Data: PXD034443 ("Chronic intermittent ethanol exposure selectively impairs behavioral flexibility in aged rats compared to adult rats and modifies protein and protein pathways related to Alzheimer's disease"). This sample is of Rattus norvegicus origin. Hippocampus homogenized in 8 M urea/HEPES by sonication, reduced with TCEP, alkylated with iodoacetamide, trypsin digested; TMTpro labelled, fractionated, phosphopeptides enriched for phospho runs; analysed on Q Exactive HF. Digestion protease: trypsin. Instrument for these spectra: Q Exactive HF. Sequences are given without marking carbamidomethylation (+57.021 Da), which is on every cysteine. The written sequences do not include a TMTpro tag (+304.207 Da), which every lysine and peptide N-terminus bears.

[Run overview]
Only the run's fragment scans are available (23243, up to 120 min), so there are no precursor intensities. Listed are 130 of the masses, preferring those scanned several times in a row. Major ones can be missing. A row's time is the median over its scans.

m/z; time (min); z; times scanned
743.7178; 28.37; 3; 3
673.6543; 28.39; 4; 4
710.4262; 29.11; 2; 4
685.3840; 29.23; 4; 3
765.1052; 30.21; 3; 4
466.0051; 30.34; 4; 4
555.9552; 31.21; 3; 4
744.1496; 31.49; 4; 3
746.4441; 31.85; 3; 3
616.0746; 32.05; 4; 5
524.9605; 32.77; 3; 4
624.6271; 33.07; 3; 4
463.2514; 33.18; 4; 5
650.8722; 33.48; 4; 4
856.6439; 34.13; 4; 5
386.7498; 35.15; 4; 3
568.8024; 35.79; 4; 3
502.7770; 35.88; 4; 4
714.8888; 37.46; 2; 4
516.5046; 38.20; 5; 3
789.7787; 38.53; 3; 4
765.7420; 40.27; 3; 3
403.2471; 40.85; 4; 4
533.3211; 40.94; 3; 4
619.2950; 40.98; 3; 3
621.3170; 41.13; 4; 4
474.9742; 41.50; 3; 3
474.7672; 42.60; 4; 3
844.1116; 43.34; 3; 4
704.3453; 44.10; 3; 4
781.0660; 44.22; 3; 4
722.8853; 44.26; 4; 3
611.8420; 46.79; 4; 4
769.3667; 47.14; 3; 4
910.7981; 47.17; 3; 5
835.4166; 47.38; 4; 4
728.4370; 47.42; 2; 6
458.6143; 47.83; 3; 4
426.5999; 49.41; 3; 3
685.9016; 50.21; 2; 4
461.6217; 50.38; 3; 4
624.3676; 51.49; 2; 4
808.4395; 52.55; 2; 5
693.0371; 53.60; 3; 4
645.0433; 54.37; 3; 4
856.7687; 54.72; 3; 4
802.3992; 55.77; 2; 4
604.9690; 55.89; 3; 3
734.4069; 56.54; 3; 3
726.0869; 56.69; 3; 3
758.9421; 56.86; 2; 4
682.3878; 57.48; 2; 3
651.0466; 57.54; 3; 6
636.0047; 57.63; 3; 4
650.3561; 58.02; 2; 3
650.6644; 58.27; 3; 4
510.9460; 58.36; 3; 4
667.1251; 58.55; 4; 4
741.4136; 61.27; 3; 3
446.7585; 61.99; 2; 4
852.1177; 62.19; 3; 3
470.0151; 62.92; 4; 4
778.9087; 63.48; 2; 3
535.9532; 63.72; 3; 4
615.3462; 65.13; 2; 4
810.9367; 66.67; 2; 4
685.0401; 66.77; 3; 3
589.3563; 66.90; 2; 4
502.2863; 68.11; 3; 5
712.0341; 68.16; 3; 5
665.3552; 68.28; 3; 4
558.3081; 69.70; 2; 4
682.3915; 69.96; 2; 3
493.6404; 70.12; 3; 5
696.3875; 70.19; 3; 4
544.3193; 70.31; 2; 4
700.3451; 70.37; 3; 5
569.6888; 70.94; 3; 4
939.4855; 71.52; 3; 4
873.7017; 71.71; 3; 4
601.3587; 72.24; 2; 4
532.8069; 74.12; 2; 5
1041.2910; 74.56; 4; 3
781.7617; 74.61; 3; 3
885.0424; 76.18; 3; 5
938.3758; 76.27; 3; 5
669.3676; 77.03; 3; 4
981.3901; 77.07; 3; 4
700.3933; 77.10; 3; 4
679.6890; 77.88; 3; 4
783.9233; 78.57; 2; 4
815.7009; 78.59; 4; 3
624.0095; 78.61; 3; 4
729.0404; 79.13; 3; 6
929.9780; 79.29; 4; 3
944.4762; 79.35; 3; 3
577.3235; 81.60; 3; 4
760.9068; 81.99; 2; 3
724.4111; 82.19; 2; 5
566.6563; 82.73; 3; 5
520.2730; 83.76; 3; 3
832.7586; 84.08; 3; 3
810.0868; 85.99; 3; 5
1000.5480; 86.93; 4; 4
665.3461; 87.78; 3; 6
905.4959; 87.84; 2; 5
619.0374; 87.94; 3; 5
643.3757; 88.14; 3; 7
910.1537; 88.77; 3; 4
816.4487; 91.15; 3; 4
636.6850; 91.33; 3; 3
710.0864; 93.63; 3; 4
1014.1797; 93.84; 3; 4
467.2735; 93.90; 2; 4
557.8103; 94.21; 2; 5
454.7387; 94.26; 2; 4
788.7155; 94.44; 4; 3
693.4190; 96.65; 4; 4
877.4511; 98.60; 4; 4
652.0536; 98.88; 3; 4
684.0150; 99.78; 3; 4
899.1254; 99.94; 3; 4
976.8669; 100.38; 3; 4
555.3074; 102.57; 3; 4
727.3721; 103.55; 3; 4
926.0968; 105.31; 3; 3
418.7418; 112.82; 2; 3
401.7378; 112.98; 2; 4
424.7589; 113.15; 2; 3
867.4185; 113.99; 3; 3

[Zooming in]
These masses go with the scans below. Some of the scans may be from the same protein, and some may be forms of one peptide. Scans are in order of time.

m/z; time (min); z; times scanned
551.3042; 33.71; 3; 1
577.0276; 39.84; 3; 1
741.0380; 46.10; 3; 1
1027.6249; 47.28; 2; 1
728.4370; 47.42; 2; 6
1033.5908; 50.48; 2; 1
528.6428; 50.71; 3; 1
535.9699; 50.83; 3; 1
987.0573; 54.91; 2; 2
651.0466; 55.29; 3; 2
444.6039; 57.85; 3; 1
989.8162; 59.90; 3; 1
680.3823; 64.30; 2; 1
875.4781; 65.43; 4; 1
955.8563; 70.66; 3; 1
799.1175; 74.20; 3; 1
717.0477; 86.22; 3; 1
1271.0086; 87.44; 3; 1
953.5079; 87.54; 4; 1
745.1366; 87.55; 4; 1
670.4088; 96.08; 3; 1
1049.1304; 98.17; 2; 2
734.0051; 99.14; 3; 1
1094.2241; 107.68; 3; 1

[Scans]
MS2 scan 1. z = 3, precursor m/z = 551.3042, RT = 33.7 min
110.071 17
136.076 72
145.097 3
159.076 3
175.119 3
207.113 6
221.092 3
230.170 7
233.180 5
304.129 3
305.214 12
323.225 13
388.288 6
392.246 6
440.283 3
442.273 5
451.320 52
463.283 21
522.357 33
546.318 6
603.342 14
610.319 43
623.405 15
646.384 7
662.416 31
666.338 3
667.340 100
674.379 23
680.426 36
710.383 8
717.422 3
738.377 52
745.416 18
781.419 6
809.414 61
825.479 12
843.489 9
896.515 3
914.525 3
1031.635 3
What each peak is: {"451.320": "y1", "522.357": "y2", "623.405": "y3", "680.426": "y4", "843.489": "y5", "914.525": "y6", "392.246": "b1", "463.283": "b2", "610.319": "b3", "667.340": "b4", "738.377": "b5", "809.414": "b6", "662.416": "y4-H2O", "825.479": "y5-H2O", "896.515": "y6-H2O", "546.318": "b3-CH4SO", "603.342": "b4-CH4SO", "674.379": "b5-CH4SO", "745.416": "b6-CH4SO", "710.383": "a5", "781.419": "a6", "159.076": "GT internal", "221.092": "YG internal", "136.076": "imm. Y", "305.214": "cleaved tag"}
Proposed sequence: SAM[+15.9949]GAAYGTAK
Confidence: confident, 99%
Other contenders: none close
Source protein: V-type proton ATPase 16 kDa proteolipid subunit c (Atp6v0c, P63081)

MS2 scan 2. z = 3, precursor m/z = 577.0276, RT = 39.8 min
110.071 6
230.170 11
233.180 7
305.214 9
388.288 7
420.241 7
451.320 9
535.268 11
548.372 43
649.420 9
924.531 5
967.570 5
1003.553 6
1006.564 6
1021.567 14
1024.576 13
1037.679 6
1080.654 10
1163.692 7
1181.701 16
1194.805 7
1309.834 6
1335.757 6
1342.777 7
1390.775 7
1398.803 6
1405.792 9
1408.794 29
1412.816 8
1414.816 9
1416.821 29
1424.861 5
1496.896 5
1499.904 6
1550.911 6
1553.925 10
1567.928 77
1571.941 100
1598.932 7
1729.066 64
What each peak is: {"451.320": "y1", "548.372": "y2", "649.420": "y3", "1194.805": "y5", "1309.834": "y6", "420.241": "b1", "535.268": "b2", "967.570": "b3", "1080.654": "b4", "1181.701": "b5", "1163.692": "b5-H2O", "1729.066": "precursor", "305.214": "cleaved tag"}
Proposed sequence: DDKLTPK
Confidence: confident, 99%
Other contenders: none close
Source protein: Ezrin (Ezr, P31977)

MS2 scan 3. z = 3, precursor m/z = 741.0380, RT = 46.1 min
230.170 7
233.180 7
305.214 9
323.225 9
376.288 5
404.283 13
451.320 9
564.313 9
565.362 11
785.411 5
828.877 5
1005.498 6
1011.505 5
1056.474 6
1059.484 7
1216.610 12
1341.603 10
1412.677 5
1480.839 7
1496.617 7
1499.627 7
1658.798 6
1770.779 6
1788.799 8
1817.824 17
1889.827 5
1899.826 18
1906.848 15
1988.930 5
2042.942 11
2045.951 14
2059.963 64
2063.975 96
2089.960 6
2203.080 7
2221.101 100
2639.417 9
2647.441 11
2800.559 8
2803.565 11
What each peak is: {"451.320": "y1", "565.362": "y2", "1216.610": "y8", "1817.824": "y13", "404.283": "b1", "564.313": "b2", "1005.498": "b6", "1341.603": "b9", "1770.779": "b13", "376.288": "a1", "2221.101": "precursor", "305.214": "cleaved tag"}
Proposed sequence: VCPQTDAENVTDNK with a sodium ion in place of a proton (+21.982 Da); the site is not settled
Confidence: tentative, 40%
Other contenders: none close
Source protein: Kinesin-like protein KIF21A (Kif21a, D3ZCG2), if the peptide is right

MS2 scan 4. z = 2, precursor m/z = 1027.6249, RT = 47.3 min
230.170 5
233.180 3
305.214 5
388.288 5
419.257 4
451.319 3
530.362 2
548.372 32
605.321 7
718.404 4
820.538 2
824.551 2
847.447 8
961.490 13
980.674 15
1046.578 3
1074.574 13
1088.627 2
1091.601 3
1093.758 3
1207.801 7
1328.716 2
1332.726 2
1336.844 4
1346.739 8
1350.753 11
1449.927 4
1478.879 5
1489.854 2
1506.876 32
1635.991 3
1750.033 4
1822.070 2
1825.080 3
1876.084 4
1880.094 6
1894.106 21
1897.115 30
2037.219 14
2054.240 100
What each peak is: {"451.319": "y1", "548.372": "y2", "980.674": "y3", "1093.758": "y4", "1207.801": "y5", "1336.844": "y6", "1449.927": "y7", "1635.991": "y9", "419.257": "b1", "605.321": "b3", "718.404": "b4", "847.447": "b5", "961.490": "b6", "1074.574": "b7", "1506.876": "b8", "530.362": "y2-H2O", "1489.854": "b8-NH3", "1046.578": "a7", "1478.879": "a8", "2054.240": "precursor", "305.214": "cleaved tag"}
Proposed sequence: NGELENIKPK
Confidence: confident, 99%
Other contenders: none close
Source protein: Platelet-activating factor acetylhydrolase IB subunit alpha2 (Pafah1b2, O35264)

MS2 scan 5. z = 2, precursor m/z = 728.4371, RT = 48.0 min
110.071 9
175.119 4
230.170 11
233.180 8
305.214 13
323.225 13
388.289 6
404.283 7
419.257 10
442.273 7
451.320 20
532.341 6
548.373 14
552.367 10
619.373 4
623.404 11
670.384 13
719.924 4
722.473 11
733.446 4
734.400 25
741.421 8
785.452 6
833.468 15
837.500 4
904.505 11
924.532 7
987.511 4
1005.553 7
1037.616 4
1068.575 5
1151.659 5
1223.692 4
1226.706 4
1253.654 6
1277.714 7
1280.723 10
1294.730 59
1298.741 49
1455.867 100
What each peak is: {"451.320": "y1", "552.367": "y2", "623.404": "y3", "722.473": "y4", "837.500": "y5", "924.532": "y6", "1037.616": "y7", "419.257": "b1", "532.341": "b2", "619.373": "b3", "734.400": "b4", "833.468": "b5", "904.505": "b6", "1005.553": "b7", "719.924": "precursor-NH3++", "1455.867": "precursor", "305.214": "cleaved tag"}
Proposed sequence: NLSDVATK
Confidence: confident, 99%
Other contenders: none close
Source protein: Junction plakoglobin (Jup, Q6P0K8)

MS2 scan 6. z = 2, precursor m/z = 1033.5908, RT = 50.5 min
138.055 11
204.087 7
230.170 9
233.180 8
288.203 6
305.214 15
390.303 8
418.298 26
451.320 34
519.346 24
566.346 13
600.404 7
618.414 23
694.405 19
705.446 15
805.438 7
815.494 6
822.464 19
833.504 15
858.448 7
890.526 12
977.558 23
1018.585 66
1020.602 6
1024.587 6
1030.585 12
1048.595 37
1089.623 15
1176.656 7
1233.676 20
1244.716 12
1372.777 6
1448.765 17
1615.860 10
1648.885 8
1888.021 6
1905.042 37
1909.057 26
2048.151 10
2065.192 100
What each peak is: {"451.320": "y1", "566.346": "y2", "694.405": "y3", "822.464": "y4", "1018.585": "y6", "1089.623": "y7", "1176.656": "y8", "1233.676": "y9", "1448.765": "y11", "1648.885": "y13", "418.298": "b1", "519.346": "b2", "618.414": "b3", "705.446": "b4", "833.504": "b5", "890.526": "b6", "977.558": "b7", "1048.595": "b8", "1244.716": "b10", "1372.777": "b11", "1615.860": "b13", "805.438": "y4-NH3", "600.404": "b3-H2O", "815.494": "b5-H2O", "1030.585": "b8-H2O", "390.303": "a1", "1020.602": "a8", "1024.587": "precursor-H2O++", "305.214": "cleaved tag"}
Proposed sequence: LTVSQGSAPVQQDK
Confidence: confident, 99%
Other contenders: none close
Source protein: Kinesin-like protein KIF21A (Kif21a, D3ZCG2)

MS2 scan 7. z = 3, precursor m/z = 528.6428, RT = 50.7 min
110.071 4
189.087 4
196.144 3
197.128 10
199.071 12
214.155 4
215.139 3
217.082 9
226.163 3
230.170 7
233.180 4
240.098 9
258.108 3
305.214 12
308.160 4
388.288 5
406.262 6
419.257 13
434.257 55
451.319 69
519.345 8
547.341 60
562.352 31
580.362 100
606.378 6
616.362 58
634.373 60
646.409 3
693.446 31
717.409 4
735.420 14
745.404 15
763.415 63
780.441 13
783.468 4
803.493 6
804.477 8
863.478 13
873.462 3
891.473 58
What each peak is: {"451.319": "y1", "226.163": "y1++", "580.362": "y2", "693.446": "y3", "434.257": "b1", "547.341": "b2", "634.373": "b3", "763.415": "b4", "891.473": "b5", "562.352": "y2-H2O", "803.493": "y4-H2O", "804.477": "y4-NH3", "616.362": "b3-H2O", "745.404": "b4-H2O", "873.462": "b5-H2O", "406.262": "a1", "519.345": "a2", "606.378": "a3", "735.420": "a4", "863.478": "a5", "189.087": "SE-CO internal", "199.071": "SE-H2O internal", "217.082": "SE internal", "240.098": "EQ-H2O internal", "258.108": "EQ internal", "305.214": "cleaved tag"}
Proposed sequence: ELSEQIEK
Confidence: confident, 99%
Other contenders: none close
Source protein: Ezrin (Ezr, P31977)

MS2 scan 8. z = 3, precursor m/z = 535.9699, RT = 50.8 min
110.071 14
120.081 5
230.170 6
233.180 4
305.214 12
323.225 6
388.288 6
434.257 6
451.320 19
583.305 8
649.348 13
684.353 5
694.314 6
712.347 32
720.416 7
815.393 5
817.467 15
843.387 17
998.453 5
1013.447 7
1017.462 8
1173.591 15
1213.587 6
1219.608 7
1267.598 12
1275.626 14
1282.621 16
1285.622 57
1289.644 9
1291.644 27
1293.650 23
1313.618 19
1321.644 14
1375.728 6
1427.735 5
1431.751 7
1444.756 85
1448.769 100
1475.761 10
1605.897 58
What each peak is: nothing assigned
Proposed sequence: none found

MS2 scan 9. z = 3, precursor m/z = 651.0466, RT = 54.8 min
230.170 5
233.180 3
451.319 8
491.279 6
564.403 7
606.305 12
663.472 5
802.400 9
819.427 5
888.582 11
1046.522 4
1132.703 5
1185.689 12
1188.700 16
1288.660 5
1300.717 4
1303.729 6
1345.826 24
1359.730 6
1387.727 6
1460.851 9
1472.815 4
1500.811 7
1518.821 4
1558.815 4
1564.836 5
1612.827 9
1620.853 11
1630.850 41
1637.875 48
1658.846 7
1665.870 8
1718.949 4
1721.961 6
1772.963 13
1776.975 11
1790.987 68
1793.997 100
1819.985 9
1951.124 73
What each peak is: {"451.319": "y1", "564.403": "y2", "663.472": "y3", "888.582": "y5", "1132.703": "y7", "1345.826": "y9", "1460.851": "y10", "491.279": "b2", "606.305": "b3", "819.427": "b5", "1288.660": "b9", "1387.727": "b10", "1500.811": "b11", "802.400": "b5-NH3", "1046.522": "b7-NH3", "1359.730": "a10", "1472.815": "a11", "1951.124": "precursor"}
Proposed sequence: ADDGRPFPQVIK
Confidence: confident, 99%
Other contenders: none close
Source protein: Fructose-bisphosphate aldolase A (Aldoa, P05065)

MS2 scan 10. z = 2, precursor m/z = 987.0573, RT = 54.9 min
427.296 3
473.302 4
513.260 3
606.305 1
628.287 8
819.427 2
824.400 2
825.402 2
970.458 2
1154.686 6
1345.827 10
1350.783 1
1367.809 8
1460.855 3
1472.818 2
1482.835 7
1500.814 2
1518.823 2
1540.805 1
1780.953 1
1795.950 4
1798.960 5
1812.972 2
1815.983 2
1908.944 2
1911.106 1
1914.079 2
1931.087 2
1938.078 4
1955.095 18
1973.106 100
What each peak is: nothing assigned
Proposed sequence: no confident match

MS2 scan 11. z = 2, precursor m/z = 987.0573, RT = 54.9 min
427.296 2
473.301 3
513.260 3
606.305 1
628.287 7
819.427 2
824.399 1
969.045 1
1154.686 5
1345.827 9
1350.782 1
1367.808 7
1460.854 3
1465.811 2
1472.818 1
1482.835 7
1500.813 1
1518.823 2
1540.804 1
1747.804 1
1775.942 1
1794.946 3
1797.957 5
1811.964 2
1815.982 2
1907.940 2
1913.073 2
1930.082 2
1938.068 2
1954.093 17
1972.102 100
What each peak is: nothing assigned
Proposed sequence: unassigned

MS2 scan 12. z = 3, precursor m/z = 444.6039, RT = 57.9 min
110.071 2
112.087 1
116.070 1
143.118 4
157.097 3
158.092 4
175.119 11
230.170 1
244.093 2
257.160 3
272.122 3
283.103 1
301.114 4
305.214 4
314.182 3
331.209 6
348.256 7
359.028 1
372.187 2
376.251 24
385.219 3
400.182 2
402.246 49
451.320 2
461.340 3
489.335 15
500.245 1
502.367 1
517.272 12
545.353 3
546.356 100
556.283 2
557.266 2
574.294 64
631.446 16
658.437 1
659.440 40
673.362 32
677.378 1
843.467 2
What each peak is: {"175.119": "y1", "331.209": "y3", "402.246": "y4", "517.272": "y5", "574.294": "y6", "673.362": "y7", "843.467": "y9", "376.251": "b1", "489.335": "b2", "546.356": "b3", "659.440": "b4", "158.092": "y1-NH3", "257.160": "y2-NH3", "314.182": "y3-NH3", "385.219": "y4-NH3", "500.245": "y5-NH3", "556.283": "y6-H2O", "557.266": "y6-NH3", "348.256": "a1", "461.340": "a2", "631.446": "a4", "157.097": "VG internal", "244.093": "GDA internal", "272.122": "VGD internal", "301.114": "GDAG internal", "112.087": "imm. R-NH3", "305.214": "cleaved tag"}
Proposed sequence: AIGIVGDAGVR
Confidence: confident, 99%
Other contenders: none close
Source protein: V-type proton ATPase 16 kDa proteolipid subunit c (Atp6v0c, P63081)

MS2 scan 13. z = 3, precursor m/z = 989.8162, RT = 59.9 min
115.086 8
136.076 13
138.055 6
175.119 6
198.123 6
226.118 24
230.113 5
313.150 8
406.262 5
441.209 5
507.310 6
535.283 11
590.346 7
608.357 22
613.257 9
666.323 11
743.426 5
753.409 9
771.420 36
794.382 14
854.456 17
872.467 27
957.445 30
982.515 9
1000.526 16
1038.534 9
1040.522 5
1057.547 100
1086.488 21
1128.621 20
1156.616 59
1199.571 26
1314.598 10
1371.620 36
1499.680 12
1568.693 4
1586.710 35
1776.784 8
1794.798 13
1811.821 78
What each peak is: {"175.119": "y1", "535.283": "y5", "666.323": "y6", "794.382": "y7", "957.445": "y8", "1086.488": "y9", "1199.571": "y10", "1314.598": "y11", "1371.620": "y12", "1499.680": "y13", "1586.710": "y14", "1811.821": "y16", "406.262": "b1", "507.310": "b2", "608.357": "b3", "771.420": "b4", "872.467": "b5", "1000.526": "b6", "1057.547": "b7", "1156.616": "b8", "1568.693": "y14-H2O", "1794.798": "y16-NH3", "590.346": "b3-H2O", "753.409": "b4-H2O", "854.456": "b5-H2O", "982.515": "b6-H2O", "1040.522": "b7-NH3", "743.426": "a4", "1128.621": "a8", "198.123": "PQ-CO internal", "226.118": "PQ internal", "230.113": "TQ internal", "313.150": "PQS internal", "441.209": "PQSQ internal", "613.257": "PQSQGD internal", "136.076": "imm. Y"}
Proposed sequence: TTTYTQGVPQSQGDLEYQMSTTAR
Confidence: confident, 99%
Other contenders: none close
Source protein: Junction plakoglobin (Jup, Q6P0K8)

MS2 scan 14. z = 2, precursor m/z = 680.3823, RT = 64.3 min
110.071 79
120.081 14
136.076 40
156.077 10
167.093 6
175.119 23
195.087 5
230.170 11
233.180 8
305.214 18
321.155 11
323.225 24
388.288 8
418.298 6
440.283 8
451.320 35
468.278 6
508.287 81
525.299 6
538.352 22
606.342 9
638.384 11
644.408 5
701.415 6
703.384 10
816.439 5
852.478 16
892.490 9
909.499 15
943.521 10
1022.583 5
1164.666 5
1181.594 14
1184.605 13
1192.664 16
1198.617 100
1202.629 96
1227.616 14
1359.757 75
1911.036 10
What each peak is: {"175.119": "y1", "508.287": "y4", "892.490": "y8", "468.278": "b1", "525.299": "b2", "638.384": "b3", "852.478": "b5", "909.499": "b6", "1022.583": "b7", "321.155": "y2-NH3", "440.283": "a1", "1359.757": "precursor", "136.076": "imm. Y", "305.214": "cleaved tag"}
Proposed sequence: YGIVDGIYR
Confidence: confident, 99%
Other contenders: none close
Source protein: Rho GTPase activating protein 32 (Arhgap32, A0ABK0LN08)

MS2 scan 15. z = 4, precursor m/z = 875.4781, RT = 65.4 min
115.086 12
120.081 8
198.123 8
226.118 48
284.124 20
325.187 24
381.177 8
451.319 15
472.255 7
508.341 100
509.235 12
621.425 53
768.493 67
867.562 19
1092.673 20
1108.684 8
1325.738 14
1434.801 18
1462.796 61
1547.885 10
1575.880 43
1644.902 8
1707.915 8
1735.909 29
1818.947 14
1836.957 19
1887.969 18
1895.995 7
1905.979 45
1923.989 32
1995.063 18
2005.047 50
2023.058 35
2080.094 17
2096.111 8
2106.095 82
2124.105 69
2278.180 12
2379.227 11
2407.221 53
What each peak is: {"451.319": "y1", "508.341": "y2", "621.425": "y3", "768.493": "y4", "867.562": "y5", "1092.673": "y7", "1108.684": "b4", "1325.738": "b6", "1462.796": "b7", "1575.880": "b8", "1735.909": "b9", "1836.957": "b10", "1923.989": "b11", "2023.058": "b12", "2124.105": "b13", "2278.180": "b15", "2407.221": "b16", "1818.947": "b10-H2O", "1905.979": "b11-H2O", "2005.047": "b12-H2O", "2106.095": "b13-H2O", "1434.801": "a7", "1547.885": "a8", "1707.915": "a9", "1895.995": "a11", "1995.063": "a12", "2096.111": "a13", "2379.227": "a16", "198.123": "PQ-CO internal", "226.118": "PQ internal", "284.124": "PGE internal", "325.187": "PQV internal", "381.177": "PGEP internal", "472.255": "PQVF internal", "509.235": "PGEPQ internal", "120.081": "imm. F"}
Proposed sequence: EKIEGCHICTSVTPGEPQVFLGK
Confidence: confident, 99%
Other contenders: none close
Source protein: Kinesin-like protein KIF21A (Kif21a, D3ZCG2)

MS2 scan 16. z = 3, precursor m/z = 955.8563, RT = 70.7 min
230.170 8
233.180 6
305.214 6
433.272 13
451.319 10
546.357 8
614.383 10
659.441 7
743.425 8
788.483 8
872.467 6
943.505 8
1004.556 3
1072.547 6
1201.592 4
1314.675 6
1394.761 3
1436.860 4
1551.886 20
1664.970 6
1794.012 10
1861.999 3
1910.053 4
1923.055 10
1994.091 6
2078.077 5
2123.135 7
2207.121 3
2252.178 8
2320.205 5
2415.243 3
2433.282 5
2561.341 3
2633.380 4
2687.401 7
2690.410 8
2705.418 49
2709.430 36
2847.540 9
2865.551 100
What each peak is: {"451.319": "y1", "614.383": "y2", "743.425": "y3", "872.467": "y4", "943.505": "y5", "1072.547": "y6", "1201.592": "y7", "1314.675": "y8", "1861.999": "y10", "2078.077": "y12", "2207.121": "y13", "2320.205": "y14", "2433.282": "y15", "433.272": "b1", "546.357": "b2", "659.441": "b3", "788.483": "b4", "1004.556": "b6", "1436.860": "b7", "1551.886": "b8", "1664.970": "b9", "1794.012": "b10", "1923.055": "b11", "1994.091": "b12", "2123.135": "b13", "2252.178": "b14", "2415.243": "b15", "2865.551": "precursor", "305.214": "cleaved tag"}
Proposed sequence: QILESEKDLEEAEEYK
Confidence: confident, 99%
Other contenders: none close
Source protein: Tubulin-specific chaperone A (Tbca, Q6PEC1)

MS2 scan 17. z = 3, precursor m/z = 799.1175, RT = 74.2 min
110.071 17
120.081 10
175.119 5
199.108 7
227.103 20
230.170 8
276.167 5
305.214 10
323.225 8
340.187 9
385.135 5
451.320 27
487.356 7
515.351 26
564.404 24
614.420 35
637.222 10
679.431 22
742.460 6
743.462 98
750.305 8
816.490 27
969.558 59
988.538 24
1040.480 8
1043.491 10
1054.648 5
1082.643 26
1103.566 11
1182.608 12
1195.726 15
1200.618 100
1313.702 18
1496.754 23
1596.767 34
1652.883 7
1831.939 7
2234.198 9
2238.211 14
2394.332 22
What each peak is: {"451.320": "y1", "564.404": "y2", "679.431": "y3", "816.490": "y4", "988.538": "y6", "1103.566": "y7", "1200.618": "y8", "1313.702": "y9", "1652.883": "y12", "515.351": "b2", "614.420": "b3", "743.462": "b4", "969.558": "b6", "1082.643": "b7", "1195.726": "b8", "1831.939": "b14", "1182.608": "y8-H2O", "487.356": "a2", "1054.648": "a7", "199.108": "EP-CO internal", "227.103": "EP internal", "340.187": "PEI internal", "385.135": "PDGD internal", "637.222": "PDGDHD internal", "110.071": "imm. H", "305.214": "cleaved tag"}
Proposed sequence: PIVEPEILPDGDHDLK
Confidence: confident, 99%
Other contenders: none close
Source protein: Fructose-bisphosphate aldolase A (Aldoa, P05065) (or a close relative)

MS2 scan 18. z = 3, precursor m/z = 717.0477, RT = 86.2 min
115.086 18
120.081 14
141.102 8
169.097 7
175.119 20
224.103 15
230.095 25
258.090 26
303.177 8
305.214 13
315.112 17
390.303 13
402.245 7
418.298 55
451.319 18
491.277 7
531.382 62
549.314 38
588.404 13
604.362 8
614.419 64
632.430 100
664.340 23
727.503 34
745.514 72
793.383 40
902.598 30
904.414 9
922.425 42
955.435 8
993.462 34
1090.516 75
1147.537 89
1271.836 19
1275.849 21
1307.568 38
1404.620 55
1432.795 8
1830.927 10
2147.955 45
What each peak is: {"175.119": "y1", "303.177": "y2", "402.245": "y3", "549.314": "y4", "664.340": "y5", "793.383": "y6", "922.425": "y7", "993.462": "y8", "1090.516": "y9", "1147.537": "y10", "1307.568": "y11", "1404.620": "y12", "418.298": "b1", "531.382": "b2", "632.430": "b3", "745.514": "b4", "904.414": "y7-H2O", "614.419": "b3-H2O", "727.503": "b4-H2O", "390.303": "a1", "141.102": "PA-CO internal", "169.097": "PA internal", "230.095": "PC-CO internal", "258.090": "PC internal", "315.112": "PCG internal", "120.081": "imm. F", "305.214": "cleaved tag"}
Proposed sequence: LLTLPCGPAEEDFVQR
Confidence: confident, 99%
Other contenders: none close
Source protein: Small ribosomal subunit protein uS9m (Mrps9, A6INQ7)

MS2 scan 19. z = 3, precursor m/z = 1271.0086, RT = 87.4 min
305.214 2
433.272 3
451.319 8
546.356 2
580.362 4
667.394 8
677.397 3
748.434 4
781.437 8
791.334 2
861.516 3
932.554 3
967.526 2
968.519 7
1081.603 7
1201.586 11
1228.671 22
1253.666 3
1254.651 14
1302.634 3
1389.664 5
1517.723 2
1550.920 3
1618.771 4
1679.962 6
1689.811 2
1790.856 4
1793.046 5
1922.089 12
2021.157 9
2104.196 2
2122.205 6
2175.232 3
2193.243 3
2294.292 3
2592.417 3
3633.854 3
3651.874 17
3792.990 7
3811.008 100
What each peak is: {"791.334": "y6", "1201.586": "y10", "1302.634": "y11", "1389.664": "y12", "1517.723": "y13", "1618.771": "y14", "1689.811": "y15", "1790.856": "y16", "433.272": "b1", "546.356": "b2", "677.397": "b3", "748.434": "b4", "861.516": "b5", "932.554": "b6", "1550.920": "b9", "1679.962": "b10", "1793.046": "b11", "1922.089": "b12", "2021.157": "b13", "2122.205": "b14", "2193.243": "b15", "2294.292": "b16", "2104.196": "b14-H2O", "2175.232": "b15-H2O", "2592.417": "b19-H2O", "3811.008": "precursor", "305.214": "cleaved tag"}
Proposed sequence: QLMALAGKEEIEVTATQSTPSLLCEETPR
Confidence: confident, 99%
Other contenders: none close
Source protein: Microtubule-associated protein (Map4, A0A8I5ZRQ1)

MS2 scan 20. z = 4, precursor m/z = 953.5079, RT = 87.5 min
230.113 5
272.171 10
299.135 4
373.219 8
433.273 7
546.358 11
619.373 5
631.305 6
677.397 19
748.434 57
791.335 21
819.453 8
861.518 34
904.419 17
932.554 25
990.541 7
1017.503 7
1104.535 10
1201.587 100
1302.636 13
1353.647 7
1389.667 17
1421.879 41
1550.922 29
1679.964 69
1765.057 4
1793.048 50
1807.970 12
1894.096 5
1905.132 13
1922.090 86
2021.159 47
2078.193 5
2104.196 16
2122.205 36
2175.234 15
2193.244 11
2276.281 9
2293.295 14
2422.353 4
Same neutral mass as scan 19, in a different charge state and at about the same time. Recurring here: that scan's b12, b13, b14, b15, y6, y10, y11 and y12.
What each peak is: {"272.171": "y2", "373.219": "y3", "631.305": "y5", "791.335": "y6", "904.419": "y7", "1017.503": "y8", "1104.535": "y9", "1201.587": "y10", "1302.636": "y11", "1389.667": "y12", "433.273": "b1", "546.358": "b2", "677.397": "b3", "748.434": "b4", "861.518": "b5", "932.554": "b6", "1421.879": "b8", "1550.922": "b9", "1679.964": "b10", "1793.048": "b11", "1922.090": "b12", "2021.159": "b13", "2122.205": "b14", "2193.244": "b15", "2422.353": "b17", "2104.196": "b14-H2O", "2175.234": "b15-H2O", "2276.281": "b16-H2O", "1765.057": "a11", "1894.096": "a12", "230.113": "TQ internal", "619.373": "GKE internal"}
Proposed sequence: QLMALAGKEEIEVTATQSTPSLLCEETPR
Confidence: confident, 99%
Other contenders: none close
Source protein: Microtubule-associated protein (Map4, A0A8I5ZRQ1)

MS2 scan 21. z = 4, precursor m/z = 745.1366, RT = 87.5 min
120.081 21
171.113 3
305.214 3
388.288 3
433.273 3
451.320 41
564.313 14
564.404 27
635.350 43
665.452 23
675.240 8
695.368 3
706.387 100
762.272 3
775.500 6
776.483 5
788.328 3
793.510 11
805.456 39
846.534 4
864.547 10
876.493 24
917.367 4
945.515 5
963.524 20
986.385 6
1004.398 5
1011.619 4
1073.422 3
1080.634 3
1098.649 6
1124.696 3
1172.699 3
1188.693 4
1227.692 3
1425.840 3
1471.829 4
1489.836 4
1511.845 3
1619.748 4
What each peak is: {"451.320": "y1", "564.404": "y2", "665.452": "y3", "793.510": "y4", "864.547": "y5", "1011.619": "y6", "1098.649": "y7", "1227.692": "y8", "433.273": "b2", "564.313": "b3", "635.350": "b4", "706.387": "b5", "805.456": "b6", "876.493": "b7", "963.524": "b8", "775.500": "y4-H2O", "776.483": "y4-NH3", "846.534": "y5-H2O", "1080.634": "y7-H2O", "945.515": "b8-H2O", "1619.748": "b14-H2O", "171.113": "AV internal", "675.240": "PTSNCD internal", "120.081": "imm. F", "305.214": "cleaved tag"}
Proposed sequence: AGMAAVASPTSNCDLESFAQTLK
Confidence: confident, 99%
Other contenders: none close
Source protein: Arachidonate--CoA ligase (Slc27a4, A6JTS4)

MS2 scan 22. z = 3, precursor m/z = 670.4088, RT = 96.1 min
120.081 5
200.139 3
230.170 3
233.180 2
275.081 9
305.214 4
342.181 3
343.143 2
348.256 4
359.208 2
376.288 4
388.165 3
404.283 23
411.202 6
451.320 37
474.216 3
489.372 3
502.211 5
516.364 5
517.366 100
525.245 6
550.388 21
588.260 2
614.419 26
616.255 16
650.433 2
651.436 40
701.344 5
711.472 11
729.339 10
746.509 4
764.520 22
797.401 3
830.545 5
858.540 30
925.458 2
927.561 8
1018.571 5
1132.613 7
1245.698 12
What each peak is: {"451.320": "y1", "550.388": "y2", "651.436": "y3", "764.520": "y4", "404.283": "b1", "517.366": "b2", "614.419": "b3", "711.472": "b4", "858.540": "b5", "1018.571": "b6", "1132.613": "b7", "1245.698": "b8", "746.509": "y4-H2O", "376.288": "a1", "489.372": "a2", "830.545": "a5", "275.081": "CN internal", "342.181": "PPF internal", "388.165": "CNL internal", "502.211": "PPFC internal", "616.255": "PPFCN internal", "729.339": "PPFCNL internal", "120.081": "imm. F", "305.214": "cleaved tag"}
Proposed sequence: VIPPFCNLLTVK
Confidence: confident, 99%
Other contenders: none close
Source protein: Karyopherin subunit alpha 4 (Kpna4, F7FQB8)

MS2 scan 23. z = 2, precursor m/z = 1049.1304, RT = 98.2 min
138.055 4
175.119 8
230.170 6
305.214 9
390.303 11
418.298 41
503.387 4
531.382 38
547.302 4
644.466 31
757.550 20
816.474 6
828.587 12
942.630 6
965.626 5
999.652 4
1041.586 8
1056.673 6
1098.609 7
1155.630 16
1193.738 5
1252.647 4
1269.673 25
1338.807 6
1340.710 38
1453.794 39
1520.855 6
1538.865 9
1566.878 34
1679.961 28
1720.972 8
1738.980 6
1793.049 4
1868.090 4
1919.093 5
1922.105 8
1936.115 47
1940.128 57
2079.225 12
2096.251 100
What each peak is: {"175.119": "y1", "547.302": "y4", "816.474": "y7", "1041.586": "y9", "1098.609": "y10", "1155.630": "y11", "1269.673": "y12", "1340.710": "y13", "1453.794": "y14", "1566.878": "y15", "1679.961": "y16", "418.298": "b1", "531.382": "b2", "644.466": "b3", "757.550": "b4", "828.587": "b5", "942.630": "b6", "999.652": "b7", "1056.673": "b8", "1338.807": "b11", "1252.647": "y12-NH3", "390.303": "a1", "503.387": "a2", "305.214": "cleaved tag"}
Proposed sequence: LIILANGGPQGLVQIMR
Confidence: confident, 99%
Other contenders: none close
Source protein: Junction plakoglobin (Jup, Q6P0K8)

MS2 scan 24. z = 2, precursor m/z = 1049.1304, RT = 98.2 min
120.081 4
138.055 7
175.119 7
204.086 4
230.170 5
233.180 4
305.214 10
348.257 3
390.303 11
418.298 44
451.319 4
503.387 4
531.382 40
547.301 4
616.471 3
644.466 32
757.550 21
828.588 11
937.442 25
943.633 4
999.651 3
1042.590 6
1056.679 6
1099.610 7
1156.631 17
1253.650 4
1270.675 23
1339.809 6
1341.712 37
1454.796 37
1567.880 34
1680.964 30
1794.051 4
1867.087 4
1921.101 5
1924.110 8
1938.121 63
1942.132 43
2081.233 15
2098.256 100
Same precursor as scan 23 and at about the same time. Recurring here: that scan's b2, b3, b4, b5, b7, b8, y1 and y4.
What each peak is: {"175.119": "y1", "547.301": "y4", "418.298": "b1", "531.382": "b2", "644.466": "b3", "757.550": "b4", "828.588": "b5", "999.651": "b7", "1056.679": "b8", "390.303": "a1", "503.387": "a2", "616.471": "a3", "305.214": "cleaved tag"}
Proposed sequence: LIILANGGPQGLVQIMR
Confidence: confident, 99%
Other contenders: none close
Source protein: Junction plakoglobin (Jup, Q6P0K8)

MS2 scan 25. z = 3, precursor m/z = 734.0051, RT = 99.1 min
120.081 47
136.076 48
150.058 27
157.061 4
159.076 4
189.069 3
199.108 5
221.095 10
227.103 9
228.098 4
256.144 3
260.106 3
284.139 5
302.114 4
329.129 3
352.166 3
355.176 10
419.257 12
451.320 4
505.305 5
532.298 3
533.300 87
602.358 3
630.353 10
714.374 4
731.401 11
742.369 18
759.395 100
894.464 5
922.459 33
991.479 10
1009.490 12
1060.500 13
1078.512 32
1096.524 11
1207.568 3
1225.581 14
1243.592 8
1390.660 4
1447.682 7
What each peak is: {"150.058": "y1", "221.095": "y2", "419.257": "b1", "533.300": "b2", "630.353": "b3", "759.395": "b4", "922.459": "b5", "1009.490": "b6", "1096.524": "b7", "1243.592": "b8", "1390.660": "b9", "1447.682": "b10", "742.369": "b4-NH3", "991.479": "b6-H2O", "1078.512": "b7-H2O", "1225.581": "b8-H2O", "505.305": "a2", "602.358": "a3", "731.401": "a4", "894.464": "a5", "159.076": "AS internal", "189.069": "MG internal", "199.108": "PE-CO internal", "227.103": "PE internal", "260.106": "MGA internal", "352.166": "FFG internal", "120.081": "imm. F", "136.076": "imm. Y"}
Proposed sequence: NNPEYSSFFGVMGASSAM
Confidence: confident, 99%
Other contenders: none close
Source protein: V-type proton ATPase 16 kDa proteolipid subunit c (Atp6v0c, P63081)

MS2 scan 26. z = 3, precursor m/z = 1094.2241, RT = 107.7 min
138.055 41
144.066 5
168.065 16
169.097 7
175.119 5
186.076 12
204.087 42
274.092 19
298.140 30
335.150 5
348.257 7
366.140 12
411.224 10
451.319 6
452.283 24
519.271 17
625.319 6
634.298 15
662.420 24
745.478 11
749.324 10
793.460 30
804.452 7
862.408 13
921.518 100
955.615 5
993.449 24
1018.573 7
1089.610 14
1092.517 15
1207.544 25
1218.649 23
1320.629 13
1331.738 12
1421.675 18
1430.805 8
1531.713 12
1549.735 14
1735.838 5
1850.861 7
What each peak is: {"175.119": "y1", "335.150": "y2", "519.271": "y4", "634.298": "y5", "749.324": "y6", "862.408": "y7", "993.449": "y8", "1092.517": "y9", "1207.544": "y10", "1320.629": "y11", "1421.675": "y12", "1549.735": "y13", "1735.838": "y15", "1850.861": "y16", "452.283": "b1", "662.420": "b3", "793.460": "b4", "921.518": "b5", "1018.573": "b6", "1089.610": "b7", "1218.649": "b8", "1331.738": "b9", "1430.805": "b10", "1531.713": "y13-H2O", "169.097": "PA internal", "298.140": "PAE internal", "411.224": "PAEL internal", "625.319": "PAELVD internal"}
Proposed sequence: FPLMQPAELVDSVQTLDVMLDDALCR
Confidence: confident, 99%
Other contenders: none close
Source protein: Kelch-like family member 26 (Klhl26, A0ABK0LIM8)

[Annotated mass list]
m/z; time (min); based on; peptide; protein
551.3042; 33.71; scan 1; SAM[+15.9949]GAAYGTAK; Atp6v0c
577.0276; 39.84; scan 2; DDKLTPK; Ezr
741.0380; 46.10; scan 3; VCPQTDAENVTDNK and a sodium ion in place of a proton (+21.982 Da), position not fixed by the fragments (only a guess); Kif21a, if the peptide is right
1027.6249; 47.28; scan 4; NGELENIKPK; Pafah1b2
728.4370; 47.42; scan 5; NLSDVATK; Jup
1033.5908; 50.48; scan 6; LTVSQGSAPVQQDK; Kif21a
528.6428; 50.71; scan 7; ELSEQIEK; Ezr
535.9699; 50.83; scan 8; unassigned; -
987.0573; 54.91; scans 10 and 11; unassigned; -
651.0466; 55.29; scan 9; ADDGRPFPQVIK; Aldoa
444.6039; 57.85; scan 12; AIGIVGDAGVR; Atp6v0c
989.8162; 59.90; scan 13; TTTYTQGVPQSQGDLEYQMSTTAR; Jup
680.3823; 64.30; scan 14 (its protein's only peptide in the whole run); YGIVDGIYR; Arhgap32 (rests on one peptide)
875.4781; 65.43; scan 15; EKIEGCHICTSVTPGEPQVFLGK; Kif21a
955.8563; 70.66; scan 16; QILESEKDLEEAEEYK; Tbca
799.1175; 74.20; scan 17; PIVEPEILPDGDHDLK; Aldoa (or a close relative)
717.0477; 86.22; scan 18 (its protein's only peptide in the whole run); LLTLPCGPAEEDFVQR; Mrps9 (rests on one peptide)
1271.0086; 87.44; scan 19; QLMALAGKEEIEVTATQSTPSLLCEETPR; Map4
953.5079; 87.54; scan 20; QLMALAGKEEIEVTATQSTPSLLCEETPR; Map4
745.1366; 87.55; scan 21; AGMAAVASPTSNCDLESFAQTLK; Slc27a4
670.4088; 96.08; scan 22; VIPPFCNLLTVK; Kpna4
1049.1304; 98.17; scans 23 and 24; LIILANGGPQGLVQIMR; Jup
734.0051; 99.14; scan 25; NNPEYSSFFGVMGASSAM; Atp6v0c
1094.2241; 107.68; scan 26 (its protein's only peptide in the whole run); FPLMQPAELVDSVQTLDVMLDDALCR; Klhl26 (rests on one peptide)

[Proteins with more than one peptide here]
- Scans 1, 12 and 25: 3 peptides of V-type proton ATPase 16 kDa proteolipid subunit c (Atp6v0c, P63081). These scans cover residues 6-23, 26-36 and 109-119 of its 155 residues.
- Scans 2 and 7: 2 peptides of Ezrin (Ezr, P31977). These scans cover residues 231-237 and 364-371 of its 586 residues.
- Scans 5, 13, 23 and 24: 3 peptides of Junction plakoglobin (Jup, Q6P0K8). These scans cover residues 58-81, 304-320 and 378-385 of its 745 residues.
- Scans 6 and 15: 2 peptides of Kinesin-like protein KIF21A (Kif21a, D3ZCG2). These scans cover residues 23-45 and 1292-1305 of its 1672 residues. Scan 3 may belong here too.
- Scans 9 and 17: 2 peptides of Fructose-bisphosphate aldolase A (Aldoa, P05065). These scans cover residues 88-99 and 185-200 of its 364 residues. 1 of the peptides could also come from a close relative.